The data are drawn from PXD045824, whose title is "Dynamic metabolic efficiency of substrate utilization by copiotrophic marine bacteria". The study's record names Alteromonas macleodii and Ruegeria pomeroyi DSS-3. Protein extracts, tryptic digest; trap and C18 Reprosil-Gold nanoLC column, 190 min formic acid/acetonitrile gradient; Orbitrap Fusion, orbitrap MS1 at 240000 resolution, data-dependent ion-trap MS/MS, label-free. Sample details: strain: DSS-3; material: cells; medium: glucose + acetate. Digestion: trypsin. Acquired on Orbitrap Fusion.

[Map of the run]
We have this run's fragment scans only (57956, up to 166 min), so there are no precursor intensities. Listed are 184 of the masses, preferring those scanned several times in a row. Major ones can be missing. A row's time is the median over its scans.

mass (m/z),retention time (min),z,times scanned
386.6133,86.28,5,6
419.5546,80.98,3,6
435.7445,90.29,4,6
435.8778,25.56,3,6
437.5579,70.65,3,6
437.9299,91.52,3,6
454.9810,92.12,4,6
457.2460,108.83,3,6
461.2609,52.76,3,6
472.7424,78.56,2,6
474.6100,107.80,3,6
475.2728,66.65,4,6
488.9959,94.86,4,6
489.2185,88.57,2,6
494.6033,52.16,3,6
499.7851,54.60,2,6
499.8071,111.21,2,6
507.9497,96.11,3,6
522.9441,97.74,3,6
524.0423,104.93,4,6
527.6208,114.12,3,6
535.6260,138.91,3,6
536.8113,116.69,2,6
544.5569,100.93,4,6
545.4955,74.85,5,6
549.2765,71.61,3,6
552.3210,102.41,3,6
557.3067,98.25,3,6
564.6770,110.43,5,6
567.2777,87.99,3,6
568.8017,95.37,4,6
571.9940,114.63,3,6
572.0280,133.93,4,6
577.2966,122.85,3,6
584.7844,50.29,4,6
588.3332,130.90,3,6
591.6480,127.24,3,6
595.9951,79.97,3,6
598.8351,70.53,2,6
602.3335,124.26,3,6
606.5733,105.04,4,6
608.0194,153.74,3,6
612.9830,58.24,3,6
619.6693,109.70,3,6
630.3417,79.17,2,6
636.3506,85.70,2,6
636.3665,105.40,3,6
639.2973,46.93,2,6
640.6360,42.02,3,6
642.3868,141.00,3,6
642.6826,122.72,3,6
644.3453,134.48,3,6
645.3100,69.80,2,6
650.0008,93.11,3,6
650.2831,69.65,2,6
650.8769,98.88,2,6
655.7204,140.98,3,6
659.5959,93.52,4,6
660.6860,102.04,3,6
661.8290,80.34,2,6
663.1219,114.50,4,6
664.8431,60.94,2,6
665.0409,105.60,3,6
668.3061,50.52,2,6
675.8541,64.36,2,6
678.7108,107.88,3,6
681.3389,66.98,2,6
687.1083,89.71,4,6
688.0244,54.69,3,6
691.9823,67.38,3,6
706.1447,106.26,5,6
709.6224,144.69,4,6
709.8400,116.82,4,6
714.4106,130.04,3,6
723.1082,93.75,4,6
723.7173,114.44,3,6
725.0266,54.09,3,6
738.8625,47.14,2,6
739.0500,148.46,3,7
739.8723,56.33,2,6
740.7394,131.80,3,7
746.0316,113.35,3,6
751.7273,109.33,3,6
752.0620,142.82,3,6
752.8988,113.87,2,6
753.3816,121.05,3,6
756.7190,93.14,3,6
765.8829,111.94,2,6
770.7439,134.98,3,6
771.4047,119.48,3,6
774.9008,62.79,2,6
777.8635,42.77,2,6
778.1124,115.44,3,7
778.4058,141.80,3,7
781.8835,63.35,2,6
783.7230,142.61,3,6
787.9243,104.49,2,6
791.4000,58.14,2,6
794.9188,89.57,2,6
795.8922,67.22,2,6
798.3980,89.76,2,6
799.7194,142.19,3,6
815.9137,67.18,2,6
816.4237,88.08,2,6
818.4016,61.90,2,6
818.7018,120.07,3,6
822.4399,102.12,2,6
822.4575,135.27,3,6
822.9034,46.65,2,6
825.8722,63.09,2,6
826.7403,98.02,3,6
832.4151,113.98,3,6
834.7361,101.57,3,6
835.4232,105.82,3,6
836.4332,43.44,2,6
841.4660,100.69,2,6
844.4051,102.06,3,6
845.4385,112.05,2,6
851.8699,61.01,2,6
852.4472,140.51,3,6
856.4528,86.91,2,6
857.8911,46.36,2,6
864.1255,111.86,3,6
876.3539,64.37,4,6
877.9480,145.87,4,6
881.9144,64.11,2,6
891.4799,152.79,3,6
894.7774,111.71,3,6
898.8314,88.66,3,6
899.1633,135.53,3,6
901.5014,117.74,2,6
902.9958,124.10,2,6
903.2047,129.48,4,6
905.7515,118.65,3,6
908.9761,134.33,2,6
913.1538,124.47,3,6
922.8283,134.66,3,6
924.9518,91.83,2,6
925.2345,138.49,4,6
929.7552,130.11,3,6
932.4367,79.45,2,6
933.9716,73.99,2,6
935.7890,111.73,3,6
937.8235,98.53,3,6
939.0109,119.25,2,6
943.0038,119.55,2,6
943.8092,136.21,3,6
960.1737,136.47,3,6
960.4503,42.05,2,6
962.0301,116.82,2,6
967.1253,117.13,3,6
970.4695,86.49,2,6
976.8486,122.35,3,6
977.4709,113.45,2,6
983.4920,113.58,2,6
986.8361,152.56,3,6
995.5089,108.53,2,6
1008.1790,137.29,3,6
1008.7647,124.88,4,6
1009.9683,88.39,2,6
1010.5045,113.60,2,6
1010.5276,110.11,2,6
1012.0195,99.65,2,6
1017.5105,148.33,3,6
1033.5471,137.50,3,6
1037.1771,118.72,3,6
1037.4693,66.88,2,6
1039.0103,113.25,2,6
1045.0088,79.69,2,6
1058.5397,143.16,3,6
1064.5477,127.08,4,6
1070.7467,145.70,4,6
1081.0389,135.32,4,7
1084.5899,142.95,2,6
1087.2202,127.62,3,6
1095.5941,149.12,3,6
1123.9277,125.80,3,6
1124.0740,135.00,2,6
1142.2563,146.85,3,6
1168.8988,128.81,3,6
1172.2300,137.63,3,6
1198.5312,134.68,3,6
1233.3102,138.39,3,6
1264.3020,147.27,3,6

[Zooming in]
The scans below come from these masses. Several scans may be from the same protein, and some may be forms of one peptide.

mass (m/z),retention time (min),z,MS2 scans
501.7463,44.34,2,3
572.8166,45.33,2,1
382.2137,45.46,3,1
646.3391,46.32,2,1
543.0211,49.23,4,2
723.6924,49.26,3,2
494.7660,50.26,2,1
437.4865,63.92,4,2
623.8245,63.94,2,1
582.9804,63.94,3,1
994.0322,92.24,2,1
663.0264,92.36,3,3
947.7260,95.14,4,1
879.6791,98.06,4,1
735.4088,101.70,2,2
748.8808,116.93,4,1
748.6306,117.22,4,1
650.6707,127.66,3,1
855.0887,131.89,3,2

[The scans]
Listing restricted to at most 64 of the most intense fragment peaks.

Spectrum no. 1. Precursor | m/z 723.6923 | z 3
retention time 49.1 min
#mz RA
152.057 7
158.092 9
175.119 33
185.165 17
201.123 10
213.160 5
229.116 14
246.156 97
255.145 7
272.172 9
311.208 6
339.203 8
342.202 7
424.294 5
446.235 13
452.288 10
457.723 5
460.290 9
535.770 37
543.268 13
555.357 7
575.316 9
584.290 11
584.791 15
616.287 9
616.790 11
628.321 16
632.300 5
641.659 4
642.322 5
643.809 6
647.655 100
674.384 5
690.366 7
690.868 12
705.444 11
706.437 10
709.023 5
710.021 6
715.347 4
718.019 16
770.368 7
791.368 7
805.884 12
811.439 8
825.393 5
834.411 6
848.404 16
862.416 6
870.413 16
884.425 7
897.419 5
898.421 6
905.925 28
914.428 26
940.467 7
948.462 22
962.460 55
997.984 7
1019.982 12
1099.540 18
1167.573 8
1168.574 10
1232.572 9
Plausible peptides:
  LDIAEANRTDRPGQGEAEAR	fairly confident, 90%
From: Cytochrome c-type biogenesis protein CycH (cycH, Q5LQY3)
Peak annotations: 158.092 y1-NH3; 175.119 y1; 201.123 a2; 229.116 b2; 246.156 y2; 342.202 b3; 446.235 y4; 457.723 y9^2+; 535.770 y10^2+; 628.321 b11^2+; 632.300 y6; 643.809 y12^2+; 647.655 y18^3+; 718.019 parent-NH3^3+; 770.368 y14-NH3^2+; 805.884 y15-NH3^2+; 862.416 b16^2+; 870.413 y16-NH3^2+; 905.925 y17-NH3^2+; 914.428 y9; 962.460 b18^2+; 997.984 b19^2+; 1019.982 y19-NH3^2+; 1099.540 b10

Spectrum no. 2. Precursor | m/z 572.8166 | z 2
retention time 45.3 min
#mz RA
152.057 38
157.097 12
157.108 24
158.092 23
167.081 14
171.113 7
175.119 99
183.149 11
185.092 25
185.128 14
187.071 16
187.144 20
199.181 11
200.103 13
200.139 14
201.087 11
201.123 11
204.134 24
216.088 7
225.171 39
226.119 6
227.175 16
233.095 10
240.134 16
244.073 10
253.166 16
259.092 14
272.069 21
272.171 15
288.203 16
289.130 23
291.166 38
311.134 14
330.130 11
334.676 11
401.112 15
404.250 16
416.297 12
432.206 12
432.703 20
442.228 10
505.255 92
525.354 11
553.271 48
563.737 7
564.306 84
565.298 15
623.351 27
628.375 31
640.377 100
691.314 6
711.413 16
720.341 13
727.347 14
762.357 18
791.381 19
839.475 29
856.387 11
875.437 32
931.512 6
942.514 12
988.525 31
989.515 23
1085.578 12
Plausible peptides:
  RILAADAQMR	confident, 99%
From: Cytochrome c-type biogenesis protein CycH (cycH, Q5LQY3)
Peak annotations: 157.108 y1-H2O; 158.092 y1-NH3; 175.119 y1; 185.128 internal-LA; 187.071 internal-AD; 199.181 internal-IL-CO; 200.103 internal-AQ; 227.175 internal-IL; 253.166 b2-NH3; 289.130 y2-NH3; 505.255 y4; 525.354 b5; 564.306 parent-NH3^2+; 623.351 b6-NH3; 640.377 b6; 691.314 y6; 711.413 b7; 762.357 y7; 839.475 b8; 875.437 y8; 988.525 y9
Apparently also in the isolation window: QC[Carbamidomethyl]EYC[Carbamidomethyl]LSGK/2 at m/z 572.74, with 204.134 y2; 291.166 y3; 404.250 y4; 727.347 y6; 856.387 y7

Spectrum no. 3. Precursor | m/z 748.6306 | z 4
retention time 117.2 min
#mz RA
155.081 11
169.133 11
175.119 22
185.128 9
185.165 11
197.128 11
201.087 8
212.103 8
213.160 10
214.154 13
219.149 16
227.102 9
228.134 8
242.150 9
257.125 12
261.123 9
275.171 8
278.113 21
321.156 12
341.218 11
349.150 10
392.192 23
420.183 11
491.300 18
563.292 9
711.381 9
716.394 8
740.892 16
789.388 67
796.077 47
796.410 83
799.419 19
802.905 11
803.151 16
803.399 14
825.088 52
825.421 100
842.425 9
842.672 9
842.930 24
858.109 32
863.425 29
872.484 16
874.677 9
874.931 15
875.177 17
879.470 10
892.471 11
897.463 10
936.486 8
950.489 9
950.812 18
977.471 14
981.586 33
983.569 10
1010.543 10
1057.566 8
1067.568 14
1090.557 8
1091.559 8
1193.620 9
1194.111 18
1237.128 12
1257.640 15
Plausible peptides:
  AAGGYVSPEAEAVLFEALRRDPEYGPAR	fairly confident, 90%
From: Cytochrome c-type biogenesis protein CycH (cycH, Q5LQY3)
Peak annotations: 175.119 y1; 257.125 b4; 278.113 internal-GGY; 349.150 internal-AGGY; 563.292 y5; 789.388 y7; 796.077 y21^3+; 796.410 y21^3+ M+1; 825.088 y22^3+; 825.421 y22^3+ M+1; 858.109 y23^3+; 936.486 y16-NH3^2+; 1193.620 y21^2+; 1237.128 y22^2+
Apparently also in the isolation window: IVQIGTPTEIVLNPVDDYVR/3 at m/z 747.74, with 213.160 b2; 341.218 b3; 863.425 y7; 977.471 y8; 1090.557 y9

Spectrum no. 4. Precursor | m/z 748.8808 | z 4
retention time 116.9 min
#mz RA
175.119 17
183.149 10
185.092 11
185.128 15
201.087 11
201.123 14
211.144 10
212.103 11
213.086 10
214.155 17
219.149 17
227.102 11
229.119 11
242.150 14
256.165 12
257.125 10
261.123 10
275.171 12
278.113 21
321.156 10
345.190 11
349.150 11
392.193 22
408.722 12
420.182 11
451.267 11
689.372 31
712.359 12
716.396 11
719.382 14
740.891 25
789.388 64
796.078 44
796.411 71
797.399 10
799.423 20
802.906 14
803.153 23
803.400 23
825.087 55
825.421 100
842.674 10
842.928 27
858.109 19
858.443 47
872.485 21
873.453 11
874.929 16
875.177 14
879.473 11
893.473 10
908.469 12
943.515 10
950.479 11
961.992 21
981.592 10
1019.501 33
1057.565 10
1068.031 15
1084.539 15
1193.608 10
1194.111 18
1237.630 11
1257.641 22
Plausible peptides:
  AAGGYVSPEAEAVLFEALRRDPEYGPAR as its M+1 isotope	leaning, 70%
From: Cytochrome c-type biogenesis protein CycH (cycH, Q5LQY3), if the peptide is right
Peak annotations: 175.119 y1; 257.125 b4; 789.388 y7; 796.078 y21^3+; 796.411 y21^3+ M+1; 825.087 y22^3+; 825.421 y22^3+ M+1; 858.109 y23^3+; 858.443 y23^3+ M+1; 950.479 y26^3+; 1193.608 y21^2+; 1194.111 y21^2+ M+1

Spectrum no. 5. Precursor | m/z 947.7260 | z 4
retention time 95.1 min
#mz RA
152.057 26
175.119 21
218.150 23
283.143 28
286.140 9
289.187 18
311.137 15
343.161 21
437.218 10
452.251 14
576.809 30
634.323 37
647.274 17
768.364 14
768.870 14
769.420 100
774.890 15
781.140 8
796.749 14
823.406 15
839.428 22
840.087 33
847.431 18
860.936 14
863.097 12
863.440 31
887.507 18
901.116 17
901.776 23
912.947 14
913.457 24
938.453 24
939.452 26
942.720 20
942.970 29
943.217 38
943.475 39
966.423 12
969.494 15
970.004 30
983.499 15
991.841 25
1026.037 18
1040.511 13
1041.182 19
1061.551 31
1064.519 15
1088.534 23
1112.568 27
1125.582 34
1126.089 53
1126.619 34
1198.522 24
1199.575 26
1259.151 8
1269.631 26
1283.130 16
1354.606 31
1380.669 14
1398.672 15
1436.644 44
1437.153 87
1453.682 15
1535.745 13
Plausible peptides:
  LRDTVAQRPDDIQGQMLLAQHEANTGNFAAAYAAK as its M+3 isotope	fairly confident, 90%
From: Cytochrome c-type biogenesis protein CycH (cycH, Q5LQY3)
Peak annotations: 218.150 y2; 289.187 y3; 452.251 y4; 576.809 b10^2+; 634.323 b11^2+; 768.364 y15^2+; 768.870 y15^2+ M+1; 774.890 b14-NH3^2+; 839.428 b22^3+; 840.087 y24^3+; 847.431 b15^2+; 863.097 b23^3+; 901.116 b24^3+; 912.947 b16^2+; 913.457 b16^2+ M+1; 942.720 parent-NH3^4+; 942.970 parent-NH3^4+ M+1; 943.217 parent-NH3^4+ M+2; 943.475 parent-NH3^4+ M+3; 969.494 b17^2+; 970.004 b17^2+ M+1; 983.499 y10; 991.841 b27^3+; 1026.037 b18^2+; 1061.551 b19^2+; 1064.519 b29^3+; 1125.582 b20^2+; 1126.089 b20^2+ M+1; 1269.631 y13; 1380.669 y14-H2O; 1398.672 y14; 1535.745 y15

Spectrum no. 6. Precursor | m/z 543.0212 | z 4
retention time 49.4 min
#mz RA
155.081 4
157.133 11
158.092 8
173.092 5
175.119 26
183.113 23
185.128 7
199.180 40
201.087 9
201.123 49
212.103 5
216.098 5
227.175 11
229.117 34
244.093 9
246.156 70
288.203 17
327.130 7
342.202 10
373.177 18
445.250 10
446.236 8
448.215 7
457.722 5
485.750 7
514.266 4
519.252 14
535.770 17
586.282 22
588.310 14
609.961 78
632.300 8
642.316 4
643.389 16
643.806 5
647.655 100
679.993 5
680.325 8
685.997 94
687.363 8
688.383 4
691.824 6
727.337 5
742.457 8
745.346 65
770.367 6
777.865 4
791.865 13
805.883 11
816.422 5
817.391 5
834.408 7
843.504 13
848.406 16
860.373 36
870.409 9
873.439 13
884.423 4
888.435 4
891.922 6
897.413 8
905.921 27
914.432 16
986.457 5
The same neutral mass as scan 1, at another charge and at about the same time. Shared peaks include scan 1's y2, y4, y6, y9, y9^2+, y10^2+, y12^2+ and y18^3+.
Plausible peptides:
  LDIAEANRTDRPGQGEAEAR	confident, 99%
From: Cytochrome c-type biogenesis protein CycH (cycH, Q5LQY3)
Peak annotations: 155.081 internal-PG; 157.133 internal-IA-CO; 158.092 y1-NH3; 173.092 internal-AE-CO; 175.119 y1; 185.128 internal-IA; 201.087 internal-AE; 201.123 a2; 229.117 b2; 246.156 y2; 342.202 b3; 446.236 y4; 457.722 y9^2+; 535.770 y10^2+; 586.282 y16^3+; 609.961 y17^3+; 632.300 y6; 643.806 y12^2+; 647.655 y18^3+; 685.997 y19^3+; 770.367 y14-NH3^2+; 805.883 y15-NH3^2+; 870.409 y16-NH3^2+; 897.413 y9-NH3; 905.921 y17-NH3^2+; 914.432 y9
Apparently also in the isolation window: LIDPEAGTDR/2 at m/z 543.77, with 227.175 b2; 448.215 y4; 519.252 y5; 745.346 y7; 860.373 y8

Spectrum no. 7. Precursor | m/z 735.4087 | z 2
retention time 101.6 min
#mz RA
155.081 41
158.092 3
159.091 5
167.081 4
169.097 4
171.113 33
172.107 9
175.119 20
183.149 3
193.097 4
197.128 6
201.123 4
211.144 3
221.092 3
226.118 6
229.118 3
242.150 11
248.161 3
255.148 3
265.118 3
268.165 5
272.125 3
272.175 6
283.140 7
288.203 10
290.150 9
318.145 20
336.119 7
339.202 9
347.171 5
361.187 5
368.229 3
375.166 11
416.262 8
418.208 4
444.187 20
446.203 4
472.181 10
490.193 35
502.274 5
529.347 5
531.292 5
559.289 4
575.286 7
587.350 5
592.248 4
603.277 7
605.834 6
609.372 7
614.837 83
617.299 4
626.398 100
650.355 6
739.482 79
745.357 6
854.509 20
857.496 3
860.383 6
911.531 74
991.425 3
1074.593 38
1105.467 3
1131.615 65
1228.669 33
Plausible peptides:
  LGAPGYGDLPLQLR	confident, 99%
From: Cytochrome c-type biogenesis protein CycH (cycH, Q5LQY3)
Peak annotations: 155.081 internal-PG; 158.092 y1-NH3; 169.097 internal-AP; 171.113 b2; 175.119 y1; 183.149 internal-LP-CO; 193.097 internal-GY-CO; 201.123 internal-DL-CO; 211.144 internal-LP; 221.092 internal-GY; 226.118 internal-GAP; 229.118 internal-DL; 242.150 b3; 283.140 internal-GAPG; 288.203 y2; 318.145 internal-PGY; 336.119 internal-YGD; 339.202 b4; 375.166 internal-PGYG; 416.262 y3; 490.193 internal-PGYGD; 529.347 y4; 531.292 a6; 559.289 b6; 603.277 internal-PGYGDL; 605.834 y11-H2O^2+; 609.372 y5-NH3; 614.837 y11^2+; 626.398 y5; 650.355 y12^2+; 739.482 y6; 854.509 y7; 911.531 y8; 1074.593 y9; 1131.615 y10; 1228.669 y11
Apparently also in the isolation window: WIDGVLEDPANMDQDNNVR/3 at m/z 734.33, with 502.274 y4; 617.299 y5; 745.357 y6; 860.383 y7; 991.425 y8; 1105.467 y9

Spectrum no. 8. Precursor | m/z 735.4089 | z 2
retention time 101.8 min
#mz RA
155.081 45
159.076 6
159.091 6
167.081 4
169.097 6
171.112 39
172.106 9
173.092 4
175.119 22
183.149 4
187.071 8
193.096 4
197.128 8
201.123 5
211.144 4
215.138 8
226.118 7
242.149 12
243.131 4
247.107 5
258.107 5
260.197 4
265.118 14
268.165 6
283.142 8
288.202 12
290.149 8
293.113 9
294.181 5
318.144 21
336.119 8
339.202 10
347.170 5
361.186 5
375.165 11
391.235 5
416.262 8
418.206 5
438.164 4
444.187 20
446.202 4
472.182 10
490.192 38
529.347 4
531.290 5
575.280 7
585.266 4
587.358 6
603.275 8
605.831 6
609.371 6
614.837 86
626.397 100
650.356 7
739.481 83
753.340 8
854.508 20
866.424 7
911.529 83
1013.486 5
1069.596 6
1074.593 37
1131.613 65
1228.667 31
Same precursor as scan 7 and at about the same time. Shared peaks include scan 7's y6, y7, y8, y9, y10, y11, y11^2+ and y12^2+.
Plausible peptides:
  LGAPGYGDLPLQLR	confident, 99%
From: Cytochrome c-type biogenesis protein CycH (cycH, Q5LQY3)
Peak annotations: 155.081 internal-PG; 169.097 internal-AP; 171.112 b2; 175.119 y1; 183.149 internal-LP-CO; 211.144 internal-LP; 226.118 internal-GAP; 242.149 b3; 283.142 internal-GAPG; 288.202 y2; 318.144 internal-PGY; 336.119 internal-YGD; 339.202 b4; 375.165 internal-PGYG; 416.262 y3; 490.192 internal-PGYGD; 529.347 y4; 603.275 internal-PGYGDL; 605.831 y11-H2O^2+; 609.371 y5-NH3; 614.837 y11^2+; 626.397 y5; 650.356 y12^2+; 739.481 y6; 854.508 y7; 911.529 y8; 1074.593 y9; 1131.613 y10; 1228.667 y11

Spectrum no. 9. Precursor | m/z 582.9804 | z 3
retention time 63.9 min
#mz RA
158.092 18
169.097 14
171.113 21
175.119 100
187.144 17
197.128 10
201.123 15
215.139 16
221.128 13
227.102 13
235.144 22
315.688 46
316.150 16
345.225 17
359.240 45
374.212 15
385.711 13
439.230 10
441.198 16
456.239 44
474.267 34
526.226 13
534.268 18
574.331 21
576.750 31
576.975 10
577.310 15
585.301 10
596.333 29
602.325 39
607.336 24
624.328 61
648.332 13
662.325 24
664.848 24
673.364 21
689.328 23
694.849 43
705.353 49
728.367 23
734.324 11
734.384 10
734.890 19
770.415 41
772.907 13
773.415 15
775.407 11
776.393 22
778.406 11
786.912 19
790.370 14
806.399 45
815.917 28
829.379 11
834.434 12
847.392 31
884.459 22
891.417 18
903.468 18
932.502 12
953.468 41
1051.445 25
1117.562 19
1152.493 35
Plausible peptides:
  VYRDQLAGVDRDLAR	confident, 99%
From: Cytochrome c-type biogenesis protein CycH (cycH, Q5LQY3)
Peak annotations: 158.092 y1-NH3; 175.119 y1; 235.144 a2; 315.688 y5^2+; 359.240 y3; 474.267 y4; 534.268 b4; 576.975 parent-H2O^3+; 577.310 parent-H2O^3+ M+1; 607.336 y11^2+; 662.325 b5; 664.848 y12^2+; 694.849 b12^2+; 728.367 y6-NH3; 734.384 y13-NH3^2+; 775.407 b6; 786.912 b14^2+; 815.917 y14-NH3^2+; 884.459 y8-NH3; 903.468 b8; 1117.562 b10
Apparently also in the isolation window: RPAMPAPPPKAPEVDPAQEAVR/4 at m/z 581.81, with 345.225 y3; 456.239 b4; 602.325 y5; 624.328 b6; 673.364 y6; 770.415 y7

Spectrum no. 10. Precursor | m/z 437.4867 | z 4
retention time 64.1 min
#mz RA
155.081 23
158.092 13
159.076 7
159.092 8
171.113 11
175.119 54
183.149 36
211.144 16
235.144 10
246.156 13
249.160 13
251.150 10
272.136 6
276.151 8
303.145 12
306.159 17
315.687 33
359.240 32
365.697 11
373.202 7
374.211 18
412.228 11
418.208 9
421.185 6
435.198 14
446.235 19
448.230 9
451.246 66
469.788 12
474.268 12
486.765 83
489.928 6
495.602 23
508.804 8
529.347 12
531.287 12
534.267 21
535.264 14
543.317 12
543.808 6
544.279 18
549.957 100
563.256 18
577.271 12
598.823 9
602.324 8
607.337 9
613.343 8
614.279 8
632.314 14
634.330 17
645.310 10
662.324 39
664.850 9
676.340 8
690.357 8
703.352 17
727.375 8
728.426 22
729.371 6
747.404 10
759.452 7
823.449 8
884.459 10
The same neutral mass as scan 9, at another charge and at about the same time. Recurring here: scan 9's b4, b5, y1, y3, y4, y5^2+, y11^2+ and y12^2+.
Plausible peptides:
  VYRDQLAGVDRDLAR	confident, 99%
From: Cytochrome c-type biogenesis protein CycH (cycH, Q5LQY3)
Peak annotations: 158.092 y1-NH3; 175.119 y1; 235.144 a2; 246.156 y2; 272.136 internal-RD; 315.687 y5^2+; 359.240 y3; 373.202 y6^2+; 435.198 internal-YRD; 451.246 y8^2+; 474.268 y4; 486.765 y9^2+; 495.602 y13^3+; 534.267 b4; 549.957 y14^3+; 563.256 internal-YRDQ; 598.823 y11-NH3^2+; 607.337 y11^2+; 613.343 y5-NH3; 634.330 a5; 662.324 b5; 664.850 y12^2+; 884.459 y8-NH3

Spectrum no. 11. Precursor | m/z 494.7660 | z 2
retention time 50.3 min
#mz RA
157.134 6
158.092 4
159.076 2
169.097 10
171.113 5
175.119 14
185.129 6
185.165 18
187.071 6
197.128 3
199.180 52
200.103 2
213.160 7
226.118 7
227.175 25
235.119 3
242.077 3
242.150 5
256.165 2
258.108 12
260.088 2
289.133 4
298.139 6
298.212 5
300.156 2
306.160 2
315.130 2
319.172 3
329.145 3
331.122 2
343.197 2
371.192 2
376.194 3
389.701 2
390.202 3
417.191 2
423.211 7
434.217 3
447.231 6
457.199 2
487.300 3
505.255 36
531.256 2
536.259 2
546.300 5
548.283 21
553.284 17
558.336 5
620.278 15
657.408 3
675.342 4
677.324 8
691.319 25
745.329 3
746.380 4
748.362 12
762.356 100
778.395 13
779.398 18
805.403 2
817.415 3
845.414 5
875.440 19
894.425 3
Against scan 2, the neutral mass is about 156.10 Da lighter. Shared peaks include that scan's y1, y4, y6, y7 and y8.
Plausible peptides:
  ILAADAQMR	confident, 99%
From: Cytochrome c-type biogenesis protein CycH (cycH, Q5LQY3)
Peak annotations: 157.134 internal-LA-CO; 158.092 y1-NH3; 159.076 internal-AD-CO; 175.119 y1; 185.129 internal-LA; 187.071 internal-AD; 199.180 a2; 200.103 internal-AQ; 227.175 b2; 256.165 internal-LAA; 258.108 internal-AAD; 289.133 y2-NH3; 298.212 b3; 306.160 y2; 315.130 internal-DAQ; 329.145 internal-AADA; 371.192 internal-LAAD; 417.191 y3-NH3; 434.217 y3; 505.255 y4; 620.278 y5; 691.319 y6; 745.329 y7-NH3; 762.356 y7; 875.440 y8

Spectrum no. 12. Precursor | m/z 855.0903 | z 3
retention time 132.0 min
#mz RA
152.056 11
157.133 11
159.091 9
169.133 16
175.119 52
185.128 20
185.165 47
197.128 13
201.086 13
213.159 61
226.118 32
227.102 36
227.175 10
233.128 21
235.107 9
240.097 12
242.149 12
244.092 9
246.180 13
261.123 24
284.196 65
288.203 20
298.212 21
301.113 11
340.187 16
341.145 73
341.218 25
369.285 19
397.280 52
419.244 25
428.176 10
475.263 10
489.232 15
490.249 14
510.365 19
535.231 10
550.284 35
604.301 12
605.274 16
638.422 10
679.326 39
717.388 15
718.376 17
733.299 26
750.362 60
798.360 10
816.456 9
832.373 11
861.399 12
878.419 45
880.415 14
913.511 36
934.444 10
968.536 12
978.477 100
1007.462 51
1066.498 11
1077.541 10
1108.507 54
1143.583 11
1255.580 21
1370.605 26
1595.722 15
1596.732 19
Plausible peptides:
  VIALLQGDASPQDFTEQAEMMIR	confident, 99%
From: Cytochrome c-type biogenesis protein CycH (cycH, Q5LQY3)
Peak annotations: 157.133 internal-IA-CO; 175.119 y1; 185.128 internal-IA; 185.165 a2; 201.086 internal-AE; 213.159 b2; 226.118 internal-PQ; 227.175 internal-LL; 242.149 internal-LQ; 244.092 internal-QD; 284.196 b3; 288.203 y2; 298.212 internal-IAL; 301.113 internal-QGD; 341.145 internal-PQD; 369.285 a4; 397.280 b4; 419.244 y3; 428.176 internal-SPQD; 510.365 b5; 550.284 y4; 638.422 b6; 679.326 y5; 750.362 y6; 798.360 y13^2+; 861.399 y7-NH3; 878.419 y7; 968.536 b10; 1007.462 y8; 1108.507 y9; 1255.580 y10; 1370.605 y11; 1595.722 y13; 1596.732 y13 M+1
Apparently also in the isolation window: LVQMFADNFEQYVPYIDEDVK/3 at m/z 855.07, with 246.180 y2; 341.218 b3; 490.249 y4; 605.274 y5; 978.477 y8; 1066.498 b9; 1077.541 y9

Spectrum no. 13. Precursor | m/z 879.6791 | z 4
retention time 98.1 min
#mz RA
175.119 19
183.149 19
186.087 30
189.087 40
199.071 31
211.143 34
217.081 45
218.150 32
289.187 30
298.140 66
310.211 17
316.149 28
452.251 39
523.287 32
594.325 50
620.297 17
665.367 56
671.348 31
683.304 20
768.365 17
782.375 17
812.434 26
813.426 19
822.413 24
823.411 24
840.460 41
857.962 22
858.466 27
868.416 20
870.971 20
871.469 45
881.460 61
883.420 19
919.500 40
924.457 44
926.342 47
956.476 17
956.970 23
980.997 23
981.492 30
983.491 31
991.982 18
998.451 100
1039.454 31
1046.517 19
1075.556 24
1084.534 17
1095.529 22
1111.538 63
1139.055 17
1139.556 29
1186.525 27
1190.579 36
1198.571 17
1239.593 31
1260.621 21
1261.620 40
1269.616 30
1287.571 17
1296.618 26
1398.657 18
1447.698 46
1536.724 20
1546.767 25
Plausible peptides:
  DTVAQRPDDIQGQMLLAQHEANTGNFAAAYAAK	confident, 99%
From: Cytochrome c-type biogenesis protein CycH (cycH, Q5LQY3)
Peak annotations: 186.087 internal-QG; 189.087 a2; 199.071 b2-H2O; 217.081 b2; 218.150 y2; 289.187 y3; 298.140 b3-H2O; 316.149 b3; 452.251 y4; 523.287 y5; 594.325 y6; 620.297 b11^2+; 665.367 y7; 671.348 b6; 768.365 y15^2+; 812.434 y8; 883.420 b8; 924.457 y18^2+; 980.997 y19^2+; 981.492 y19^2+ M+1; 983.491 y10; 998.451 b9; 1046.517 y20^2+; 1084.534 y11; 1111.538 b10; 1139.055 y22^2+; 1139.556 y22^2+ M+1; 1198.571 y12; 1239.593 b11; 1269.616 y13; 1296.618 b12; 1398.657 y14

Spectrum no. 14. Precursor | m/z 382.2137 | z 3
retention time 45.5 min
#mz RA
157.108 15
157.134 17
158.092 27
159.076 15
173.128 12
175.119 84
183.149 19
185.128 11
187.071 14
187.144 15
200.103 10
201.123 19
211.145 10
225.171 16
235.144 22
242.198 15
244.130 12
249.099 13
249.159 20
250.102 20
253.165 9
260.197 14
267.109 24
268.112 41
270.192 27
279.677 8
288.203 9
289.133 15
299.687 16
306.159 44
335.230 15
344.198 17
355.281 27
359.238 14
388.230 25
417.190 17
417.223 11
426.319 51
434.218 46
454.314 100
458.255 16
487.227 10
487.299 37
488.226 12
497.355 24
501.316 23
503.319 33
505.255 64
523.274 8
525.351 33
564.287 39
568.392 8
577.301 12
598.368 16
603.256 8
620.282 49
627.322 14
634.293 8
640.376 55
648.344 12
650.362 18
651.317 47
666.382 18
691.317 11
Same neutral mass as scan 2, in a different charge state and at about the same time. The peaks in common include scan 2's b5, b6, y1, y4 and y6.
Plausible peptides:
  RILAADAQMR	confident, 99%
From: Cytochrome c-type biogenesis protein CycH (cycH, Q5LQY3)
Peak annotations: 157.108 y1-H2O; 157.134 internal-LA-CO; 158.092 y1-NH3; 159.076 internal-AD-CO; 175.119 y1; 185.128 internal-LA; 187.071 internal-AD; 200.103 internal-AQ; 242.198 a2; 253.165 b2-NH3; 270.192 b2; 289.133 y2-NH3; 306.159 y2; 355.281 a3; 417.190 y3-NH3; 426.319 a4; 434.218 y3; 454.314 b4; 488.226 y4-NH3; 497.355 a5; 505.255 y4; 525.351 b5; 603.256 y5-NH3; 620.282 y5; 640.376 b6; 691.317 y6

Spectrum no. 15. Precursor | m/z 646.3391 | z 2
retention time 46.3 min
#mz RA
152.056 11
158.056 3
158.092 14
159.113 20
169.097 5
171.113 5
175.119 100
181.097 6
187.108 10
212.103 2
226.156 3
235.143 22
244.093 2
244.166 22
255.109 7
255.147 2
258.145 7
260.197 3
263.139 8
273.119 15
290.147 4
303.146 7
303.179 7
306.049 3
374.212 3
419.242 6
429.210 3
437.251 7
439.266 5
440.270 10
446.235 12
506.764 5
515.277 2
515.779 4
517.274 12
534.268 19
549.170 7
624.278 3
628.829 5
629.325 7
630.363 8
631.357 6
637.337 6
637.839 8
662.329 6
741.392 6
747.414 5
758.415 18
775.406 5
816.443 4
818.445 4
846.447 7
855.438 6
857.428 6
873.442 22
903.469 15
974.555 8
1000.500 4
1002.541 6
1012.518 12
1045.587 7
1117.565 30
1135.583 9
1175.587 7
Compared with scan 10, this peptide measures about 455.25 Da lighter. Recurring here: scan 10's b4, b5 and y1.
Plausible peptides:
  VYRDQLAGVDR	confident, 99%
From: Cytochrome c-type biogenesis protein CycH (cycH, Q5LQY3)
Peak annotations: 158.092 y1-NH3; 175.119 y1; 235.143 a2; 244.093 internal-DQ; 263.139 b2; 273.119 y2-NH3; 290.147 y2; 419.242 b3; 429.210 y4-NH3; 446.235 y4; 506.764 y9-NH3^2+; 515.277 y9^2+; 517.274 y5; 534.268 b4; 630.363 y6; 637.337 parent-H2O^2+; 637.839 parent-H2O^2+ M+1; 662.329 b5; 741.392 y7-NH3; 747.414 a6; 758.415 y7; 775.406 b6; 846.447 b7; 855.438 y8-H2O; 873.442 y8; 903.469 b8; 1002.541 b9; 1012.518 y9-NH3; 1117.565 b10; 1175.587 y10-NH3

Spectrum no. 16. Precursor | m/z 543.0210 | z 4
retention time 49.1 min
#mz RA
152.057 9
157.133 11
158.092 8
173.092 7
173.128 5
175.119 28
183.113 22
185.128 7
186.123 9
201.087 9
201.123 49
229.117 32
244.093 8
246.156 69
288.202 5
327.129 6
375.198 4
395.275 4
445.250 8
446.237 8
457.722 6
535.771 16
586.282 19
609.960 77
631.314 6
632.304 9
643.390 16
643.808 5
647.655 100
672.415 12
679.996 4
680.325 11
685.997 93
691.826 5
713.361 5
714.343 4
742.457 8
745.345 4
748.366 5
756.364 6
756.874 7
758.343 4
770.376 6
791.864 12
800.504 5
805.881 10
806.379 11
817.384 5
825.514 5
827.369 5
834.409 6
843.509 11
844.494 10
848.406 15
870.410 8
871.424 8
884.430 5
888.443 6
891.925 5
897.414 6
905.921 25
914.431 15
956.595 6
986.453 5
The same neutral mass as scan 1, at another charge and at about the same time. The peaks in common include scan 1's y2, y4, y6, y9, y9^2+, y10^2+, y12^2+ and y18^3+.
Plausible peptides:
  LDIAEANRTDRPGQGEAEAR	confident, 99%
From: Cytochrome c-type biogenesis protein CycH (cycH, Q5LQY3)
Peak annotations: 157.133 internal-IA-CO; 158.092 y1-NH3; 173.092 internal-AE-CO; 175.119 y1; 185.128 internal-IA; 201.087 internal-AE; 201.123 a2; 229.117 b2; 246.156 y2; 375.198 y3; 446.237 y4; 457.722 y9^2+; 535.771 y10^2+; 586.282 y16^3+; 609.960 y17^3+; 632.304 y6; 643.808 y12^2+; 647.655 y18^3+; 685.997 y19^3+; 805.881 y15-NH3^2+; 806.379 y15-NH3^2+ M+1; 817.384 y8; 870.410 y16-NH3^2+; 897.414 y9-NH3; 905.921 y17-NH3^2+; 914.431 y9

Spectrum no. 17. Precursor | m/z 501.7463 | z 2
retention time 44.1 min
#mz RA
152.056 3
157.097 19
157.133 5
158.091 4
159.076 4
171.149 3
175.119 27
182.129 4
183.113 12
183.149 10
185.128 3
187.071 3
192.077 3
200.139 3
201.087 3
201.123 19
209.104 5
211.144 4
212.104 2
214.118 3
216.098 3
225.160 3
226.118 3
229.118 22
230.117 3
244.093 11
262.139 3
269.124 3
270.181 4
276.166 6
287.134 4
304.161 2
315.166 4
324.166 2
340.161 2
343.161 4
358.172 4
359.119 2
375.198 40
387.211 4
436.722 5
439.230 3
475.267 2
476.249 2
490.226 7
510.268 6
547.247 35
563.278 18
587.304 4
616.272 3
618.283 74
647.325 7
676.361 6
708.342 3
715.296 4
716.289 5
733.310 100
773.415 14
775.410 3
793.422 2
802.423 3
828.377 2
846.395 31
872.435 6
Plausible peptides:
  GVIDAGDAER	confident, 99%
From: Cytochrome c-type biogenesis protein CycH (cycH, Q5LQY3)
Peak annotations: 157.097 b2; 158.091 y1-NH3; 159.076 internal-DA-CO; 175.119 y1; 187.071 internal-DA; 201.087 internal-AE; 244.093 internal-DAG; 270.181 b3; 287.134 y2-NH3; 304.161 y2; 358.172 y3-NH3; 359.119 internal-DAGD; 375.198 y3; 490.226 y4; 547.247 y5; 618.283 y6; 715.296 y7-H2O; 716.289 y7-NH3; 733.310 y7; 828.377 b9; 846.395 y8
Apparently also in the isolation window: VEPLSAETR/2 at m/z 501.27, with 229.118 b2; 276.166 y2; 476.249 y4; 563.278 y5; 676.361 y6; 773.415 y7

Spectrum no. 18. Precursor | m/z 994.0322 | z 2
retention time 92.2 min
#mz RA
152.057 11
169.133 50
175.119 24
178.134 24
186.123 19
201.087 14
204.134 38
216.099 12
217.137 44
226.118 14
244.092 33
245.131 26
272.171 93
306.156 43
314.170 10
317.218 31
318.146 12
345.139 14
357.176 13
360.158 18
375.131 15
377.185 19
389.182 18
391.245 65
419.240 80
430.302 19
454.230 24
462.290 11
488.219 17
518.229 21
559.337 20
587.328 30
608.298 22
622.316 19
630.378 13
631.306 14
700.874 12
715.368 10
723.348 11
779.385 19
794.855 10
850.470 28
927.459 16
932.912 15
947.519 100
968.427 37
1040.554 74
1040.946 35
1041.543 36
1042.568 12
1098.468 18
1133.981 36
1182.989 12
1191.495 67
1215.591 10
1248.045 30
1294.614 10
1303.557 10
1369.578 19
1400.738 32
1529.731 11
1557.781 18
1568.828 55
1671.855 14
Plausible peptides:
  IPAHPAPQLDPGYAELLGK	confident, 99%
From: Cytochrome c-type biogenesis protein CycH (cycH, Q5LQY3)
Peak annotations: 186.123 y2-H2O; 204.134 y2; 306.156 internal-PAH; 314.170 internal-AEL; 317.218 y3; 318.146 internal-PGY; 357.176 internal-QLD; 389.182 internal-PGYA; 391.245 a4; 419.240 b4; 430.302 y4; 454.230 internal-PQLD; 559.337 a6; 587.328 b6; 622.316 internal-PAPQLD; 630.378 y6; 631.306 internal-PGYAEL; 700.874 y13^2+; 779.385 b15^2+; 850.470 y8; 947.519 y9; 1040.554 b10; 1400.738 y13; 1557.781 b15; 1568.828 y15

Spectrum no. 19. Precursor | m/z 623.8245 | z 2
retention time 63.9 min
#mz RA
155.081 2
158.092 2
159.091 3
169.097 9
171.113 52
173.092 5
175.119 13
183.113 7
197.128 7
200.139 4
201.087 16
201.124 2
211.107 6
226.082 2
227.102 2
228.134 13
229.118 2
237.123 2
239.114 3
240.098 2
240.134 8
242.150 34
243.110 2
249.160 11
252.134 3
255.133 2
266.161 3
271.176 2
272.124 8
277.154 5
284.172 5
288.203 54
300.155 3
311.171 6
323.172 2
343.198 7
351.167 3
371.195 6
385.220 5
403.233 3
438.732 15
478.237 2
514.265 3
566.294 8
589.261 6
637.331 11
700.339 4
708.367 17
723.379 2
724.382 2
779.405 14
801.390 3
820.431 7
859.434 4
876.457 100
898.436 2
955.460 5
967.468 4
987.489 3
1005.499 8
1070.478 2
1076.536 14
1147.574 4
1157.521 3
Plausible peptides:
  VAAEPAAAYDLR	confident, 99%
From: Cytochrome c-type biogenesis protein CycH (cycH, Q5LQY3)
Peak annotations: 158.092 y1-NH3; 169.097 internal-PA; 171.113 b2; 173.092 internal-AE-CO; 175.119 y1; 201.087 internal-AE; 201.124 internal-DL-CO; 227.102 internal-EP; 229.118 internal-DL; 240.134 internal-PAA; 242.150 b3; 271.176 y2-NH3; 272.124 internal-AAE; 288.203 y2; 311.171 internal-PAAA; 343.198 a4; 371.195 b4; 385.220 y3-H2O; 403.233 y3; 438.732 y8^2+; 566.294 y4; 589.261 internal-PAAAYD; 637.331 y5; 708.367 y6; 779.405 y7; 859.434 y8-NH3; 876.457 y8; 987.489 y9-H2O; 1005.499 y9; 1076.536 y10; 1147.574 y11
Apparently also in the isolation window: LNLNQQSDGPTWETHK/3 at m/z 623.30, with 228.134 b2; 284.172 y2; 514.265 y4; 700.339 y5; 801.390 y6; 898.436 y7; 955.460 y8; 1157.521 y10

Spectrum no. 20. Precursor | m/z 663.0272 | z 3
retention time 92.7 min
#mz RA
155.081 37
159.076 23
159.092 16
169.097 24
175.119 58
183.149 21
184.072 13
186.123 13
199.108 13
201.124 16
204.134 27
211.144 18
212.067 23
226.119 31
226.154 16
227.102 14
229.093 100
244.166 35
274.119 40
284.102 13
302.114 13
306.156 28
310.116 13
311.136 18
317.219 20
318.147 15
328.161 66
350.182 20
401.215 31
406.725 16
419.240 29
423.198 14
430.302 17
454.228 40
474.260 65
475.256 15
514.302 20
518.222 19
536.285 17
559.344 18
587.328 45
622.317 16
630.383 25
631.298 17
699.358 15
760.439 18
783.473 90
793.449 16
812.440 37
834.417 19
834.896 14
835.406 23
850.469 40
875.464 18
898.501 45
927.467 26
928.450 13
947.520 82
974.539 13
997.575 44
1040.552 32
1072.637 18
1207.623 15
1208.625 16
The same neutral mass as scan 18, in a different charge state and at about the same time. Recurring here: scan 18's b6, b10, y2, y3, y4, y6, y8 and y9.
Plausible peptides:
  IPAHPAPQLDPGYAELLGK	confident, 99%
From: Cytochrome c-type biogenesis protein CycH (cycH, Q5LQY3)
Peak annotations: 183.149 a2; 186.123 y2-H2O; 204.134 y2; 211.144 b2; 306.156 internal-PAH; 317.219 y3; 318.147 internal-PGY; 406.725 b8^2+; 419.240 b4; 430.302 y4; 454.228 internal-PQLD; 474.260 y9^2+; 518.222 internal-PGYAE; 559.344 y5; 587.328 b6; 622.317 internal-PAPQLD; 630.383 y6; 793.449 y7; 812.440 b8; 850.469 y8; 947.520 y9; 1040.552 b10
Apparently also in the isolation window: HGDIILKPLYGNGGAGVFR/3 at m/z 662.03, with 175.119 y1; 310.116 b3; 423.198 b4; 536.285 b5; 834.417 y9; 1207.623 y12

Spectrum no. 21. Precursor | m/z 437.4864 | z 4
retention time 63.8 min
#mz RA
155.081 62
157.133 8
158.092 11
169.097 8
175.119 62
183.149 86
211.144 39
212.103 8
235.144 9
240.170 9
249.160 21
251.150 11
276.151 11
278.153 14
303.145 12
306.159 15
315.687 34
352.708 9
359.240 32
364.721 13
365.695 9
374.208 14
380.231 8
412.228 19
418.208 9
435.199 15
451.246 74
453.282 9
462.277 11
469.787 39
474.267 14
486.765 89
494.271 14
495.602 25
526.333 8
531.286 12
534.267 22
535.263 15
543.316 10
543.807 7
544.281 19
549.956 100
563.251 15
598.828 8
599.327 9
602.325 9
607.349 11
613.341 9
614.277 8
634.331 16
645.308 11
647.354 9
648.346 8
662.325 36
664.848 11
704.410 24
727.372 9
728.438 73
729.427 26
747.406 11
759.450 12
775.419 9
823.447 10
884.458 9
Same precursor as scan 10 and at about the same time. The peaks in common include that scan's y3, y4, y5^2+, y8^2+, y9^2+, y12^2+, y13^3+ and y14^3+.
Plausible peptides:
  VYRDQLAGVDRDLAR	confident, 99%
From: Cytochrome c-type biogenesis protein CycH (cycH, Q5LQY3)
Peak annotations: 158.092 y1-NH3; 175.119 y1; 235.144 a2; 315.687 y5^2+; 359.240 y3; 435.199 internal-YRD; 451.246 y8^2+; 474.267 y4; 486.765 y9^2+; 495.602 y13^3+; 534.267 b4; 549.956 y14^3+; 598.828 y11-NH3^2+; 599.327 y11-NH3^2+ M+1; 613.341 y5-NH3; 634.331 a5; 662.325 b5; 664.848 y12^2+; 884.458 y8-NH3

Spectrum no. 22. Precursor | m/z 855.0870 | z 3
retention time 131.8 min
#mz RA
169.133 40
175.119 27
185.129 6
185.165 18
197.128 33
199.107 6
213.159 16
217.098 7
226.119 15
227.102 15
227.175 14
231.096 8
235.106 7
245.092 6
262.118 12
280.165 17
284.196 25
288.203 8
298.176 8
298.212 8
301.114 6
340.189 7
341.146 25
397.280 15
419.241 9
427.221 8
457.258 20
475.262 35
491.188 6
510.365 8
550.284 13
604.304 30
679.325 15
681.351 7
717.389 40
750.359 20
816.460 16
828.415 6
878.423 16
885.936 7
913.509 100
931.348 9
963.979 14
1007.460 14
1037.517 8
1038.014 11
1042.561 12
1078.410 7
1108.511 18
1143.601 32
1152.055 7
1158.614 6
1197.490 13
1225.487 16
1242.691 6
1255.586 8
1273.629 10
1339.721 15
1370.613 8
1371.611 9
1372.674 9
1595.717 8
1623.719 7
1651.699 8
The same precursor as scan 12 and at about the same time. Shared peaks include scan 12's y5, y6, y7, y8, y9, y10, y11 and y13.
Plausible peptides:
  VIALLQGDASPQDFTEQAEMMIR	confident, 99%
From: Cytochrome c-type biogenesis protein CycH (cycH, Q5LQY3)
Peak annotations: 175.119 y1; 185.165 a2; 213.159 b2; 284.196 b3; 288.203 y2; 298.212 internal-IAL; 301.114 internal-QGD; 341.146 internal-PQD; 397.280 b4; 419.241 y3; 510.365 b5; 550.284 y4; 679.325 y5; 750.359 y6; 878.423 y7; 1007.460 y8; 1108.511 y9; 1255.586 y10; 1370.613 y11; 1371.611 y11 M+1; 1595.717 y13

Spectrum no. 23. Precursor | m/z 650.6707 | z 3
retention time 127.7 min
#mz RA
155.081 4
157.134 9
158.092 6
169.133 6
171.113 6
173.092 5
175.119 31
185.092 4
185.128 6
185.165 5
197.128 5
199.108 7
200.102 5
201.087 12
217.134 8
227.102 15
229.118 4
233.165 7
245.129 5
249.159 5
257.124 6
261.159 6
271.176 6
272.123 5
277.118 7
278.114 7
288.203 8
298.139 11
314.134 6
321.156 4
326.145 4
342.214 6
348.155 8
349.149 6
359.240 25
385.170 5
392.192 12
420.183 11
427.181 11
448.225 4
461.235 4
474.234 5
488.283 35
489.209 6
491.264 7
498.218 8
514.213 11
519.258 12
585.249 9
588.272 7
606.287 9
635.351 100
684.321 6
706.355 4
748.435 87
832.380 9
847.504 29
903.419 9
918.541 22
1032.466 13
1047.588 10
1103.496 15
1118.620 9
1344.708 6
Plausible peptides:
  AAGGYVSPEAEAVLFEALR	confident, 99%
From: Cytochrome c-type biogenesis protein CycH (cycH, Q5LQY3)
Peak annotations: 157.134 internal-AL-CO; 158.092 y1-NH3; 171.113 internal-AV; 173.092 internal-EA-CO; 175.119 y1; 185.092 internal-SP; 185.128 internal-AL; 199.108 internal-PE-CO; 200.102 b3; 201.087 internal-EA; 227.102 internal-PE; 233.165 internal-LF-CO; 257.124 b4; 261.159 internal-LF; 271.176 y2-NH3; 272.123 internal-AEA; 277.118 internal-FE; 278.114 internal-GGY; 288.203 y2; 298.139 internal-PEA; 314.134 internal-SPE; 342.214 y3-NH3; 348.155 internal-FEA; 349.149 internal-AGGY; 359.240 y3; 385.170 internal-SPEA; 392.192 a5; 420.183 b5; 427.181 internal-PEAE; 488.283 y4; 491.264 a6; 498.218 internal-PEAEA; 519.258 b6; 588.272 b7-H2O; 606.287 b7; 635.351 y5; 748.435 y6; 832.380 b9; 847.504 y7; 903.419 b10; 918.541 y8; 1032.466 b11; 1047.588 y9; 1103.496 b12; 1118.620 y10; 1344.708 y12

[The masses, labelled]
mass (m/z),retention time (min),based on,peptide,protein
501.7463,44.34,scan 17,GVIDAGDAER,cycH
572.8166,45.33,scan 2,RILAADAQMR,cycH
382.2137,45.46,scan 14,RILAADAQMR,cycH
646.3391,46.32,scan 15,VYRDQLAGVDR,cycH
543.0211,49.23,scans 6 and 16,LDIAEANRTDRPGQGEAEAR,cycH
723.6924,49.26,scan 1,LDIAEANRTDRPGQGEAEAR,cycH
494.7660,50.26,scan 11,ILAADAQMR,cycH
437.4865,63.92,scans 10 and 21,VYRDQLAGVDRDLAR,cycH
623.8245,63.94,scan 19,VAAEPAAAYDLR,cycH
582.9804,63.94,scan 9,VYRDQLAGVDRDLAR,cycH
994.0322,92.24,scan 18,IPAHPAPQLDPGYAELLGK,cycH
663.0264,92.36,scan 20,IPAHPAPQLDPGYAELLGK,cycH
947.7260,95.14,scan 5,LRDTVAQRPDDIQGQMLLAQHEANTGNFAAAYAAK as its M+3 isotope,cycH
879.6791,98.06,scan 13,DTVAQRPDDIQGQMLLAQHEANTGNFAAAYAAK,cycH
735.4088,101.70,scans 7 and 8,LGAPGYGDLPLQLR,cycH
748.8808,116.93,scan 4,AAGGYVSPEAEAVLFEALRRDPEYGPAR as its M+1 isotope (uncertain),"cycH, if the peptide is right"
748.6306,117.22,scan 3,AAGGYVSPEAEAVLFEALRRDPEYGPAR,cycH
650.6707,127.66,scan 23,AAGGYVSPEAEAVLFEALR,cycH
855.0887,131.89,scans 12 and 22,VIALLQGDASPQDFTEQAEMMIR,cycH

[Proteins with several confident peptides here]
- Scans 1, 2, 3, 5, 6, 7, 8, 9, 10, 11, 12, 13, 14, 15, 16, 17, 18, 19, 20, 21, 22 and 23: 14 peptides of Cytochrome c-type biogenesis protein CycH (cycH, Q5LQY3). These scans cover residues 27-63, 71-80, 115-202 and 205-255 of its 411 residues. Scan 4 may belong here too.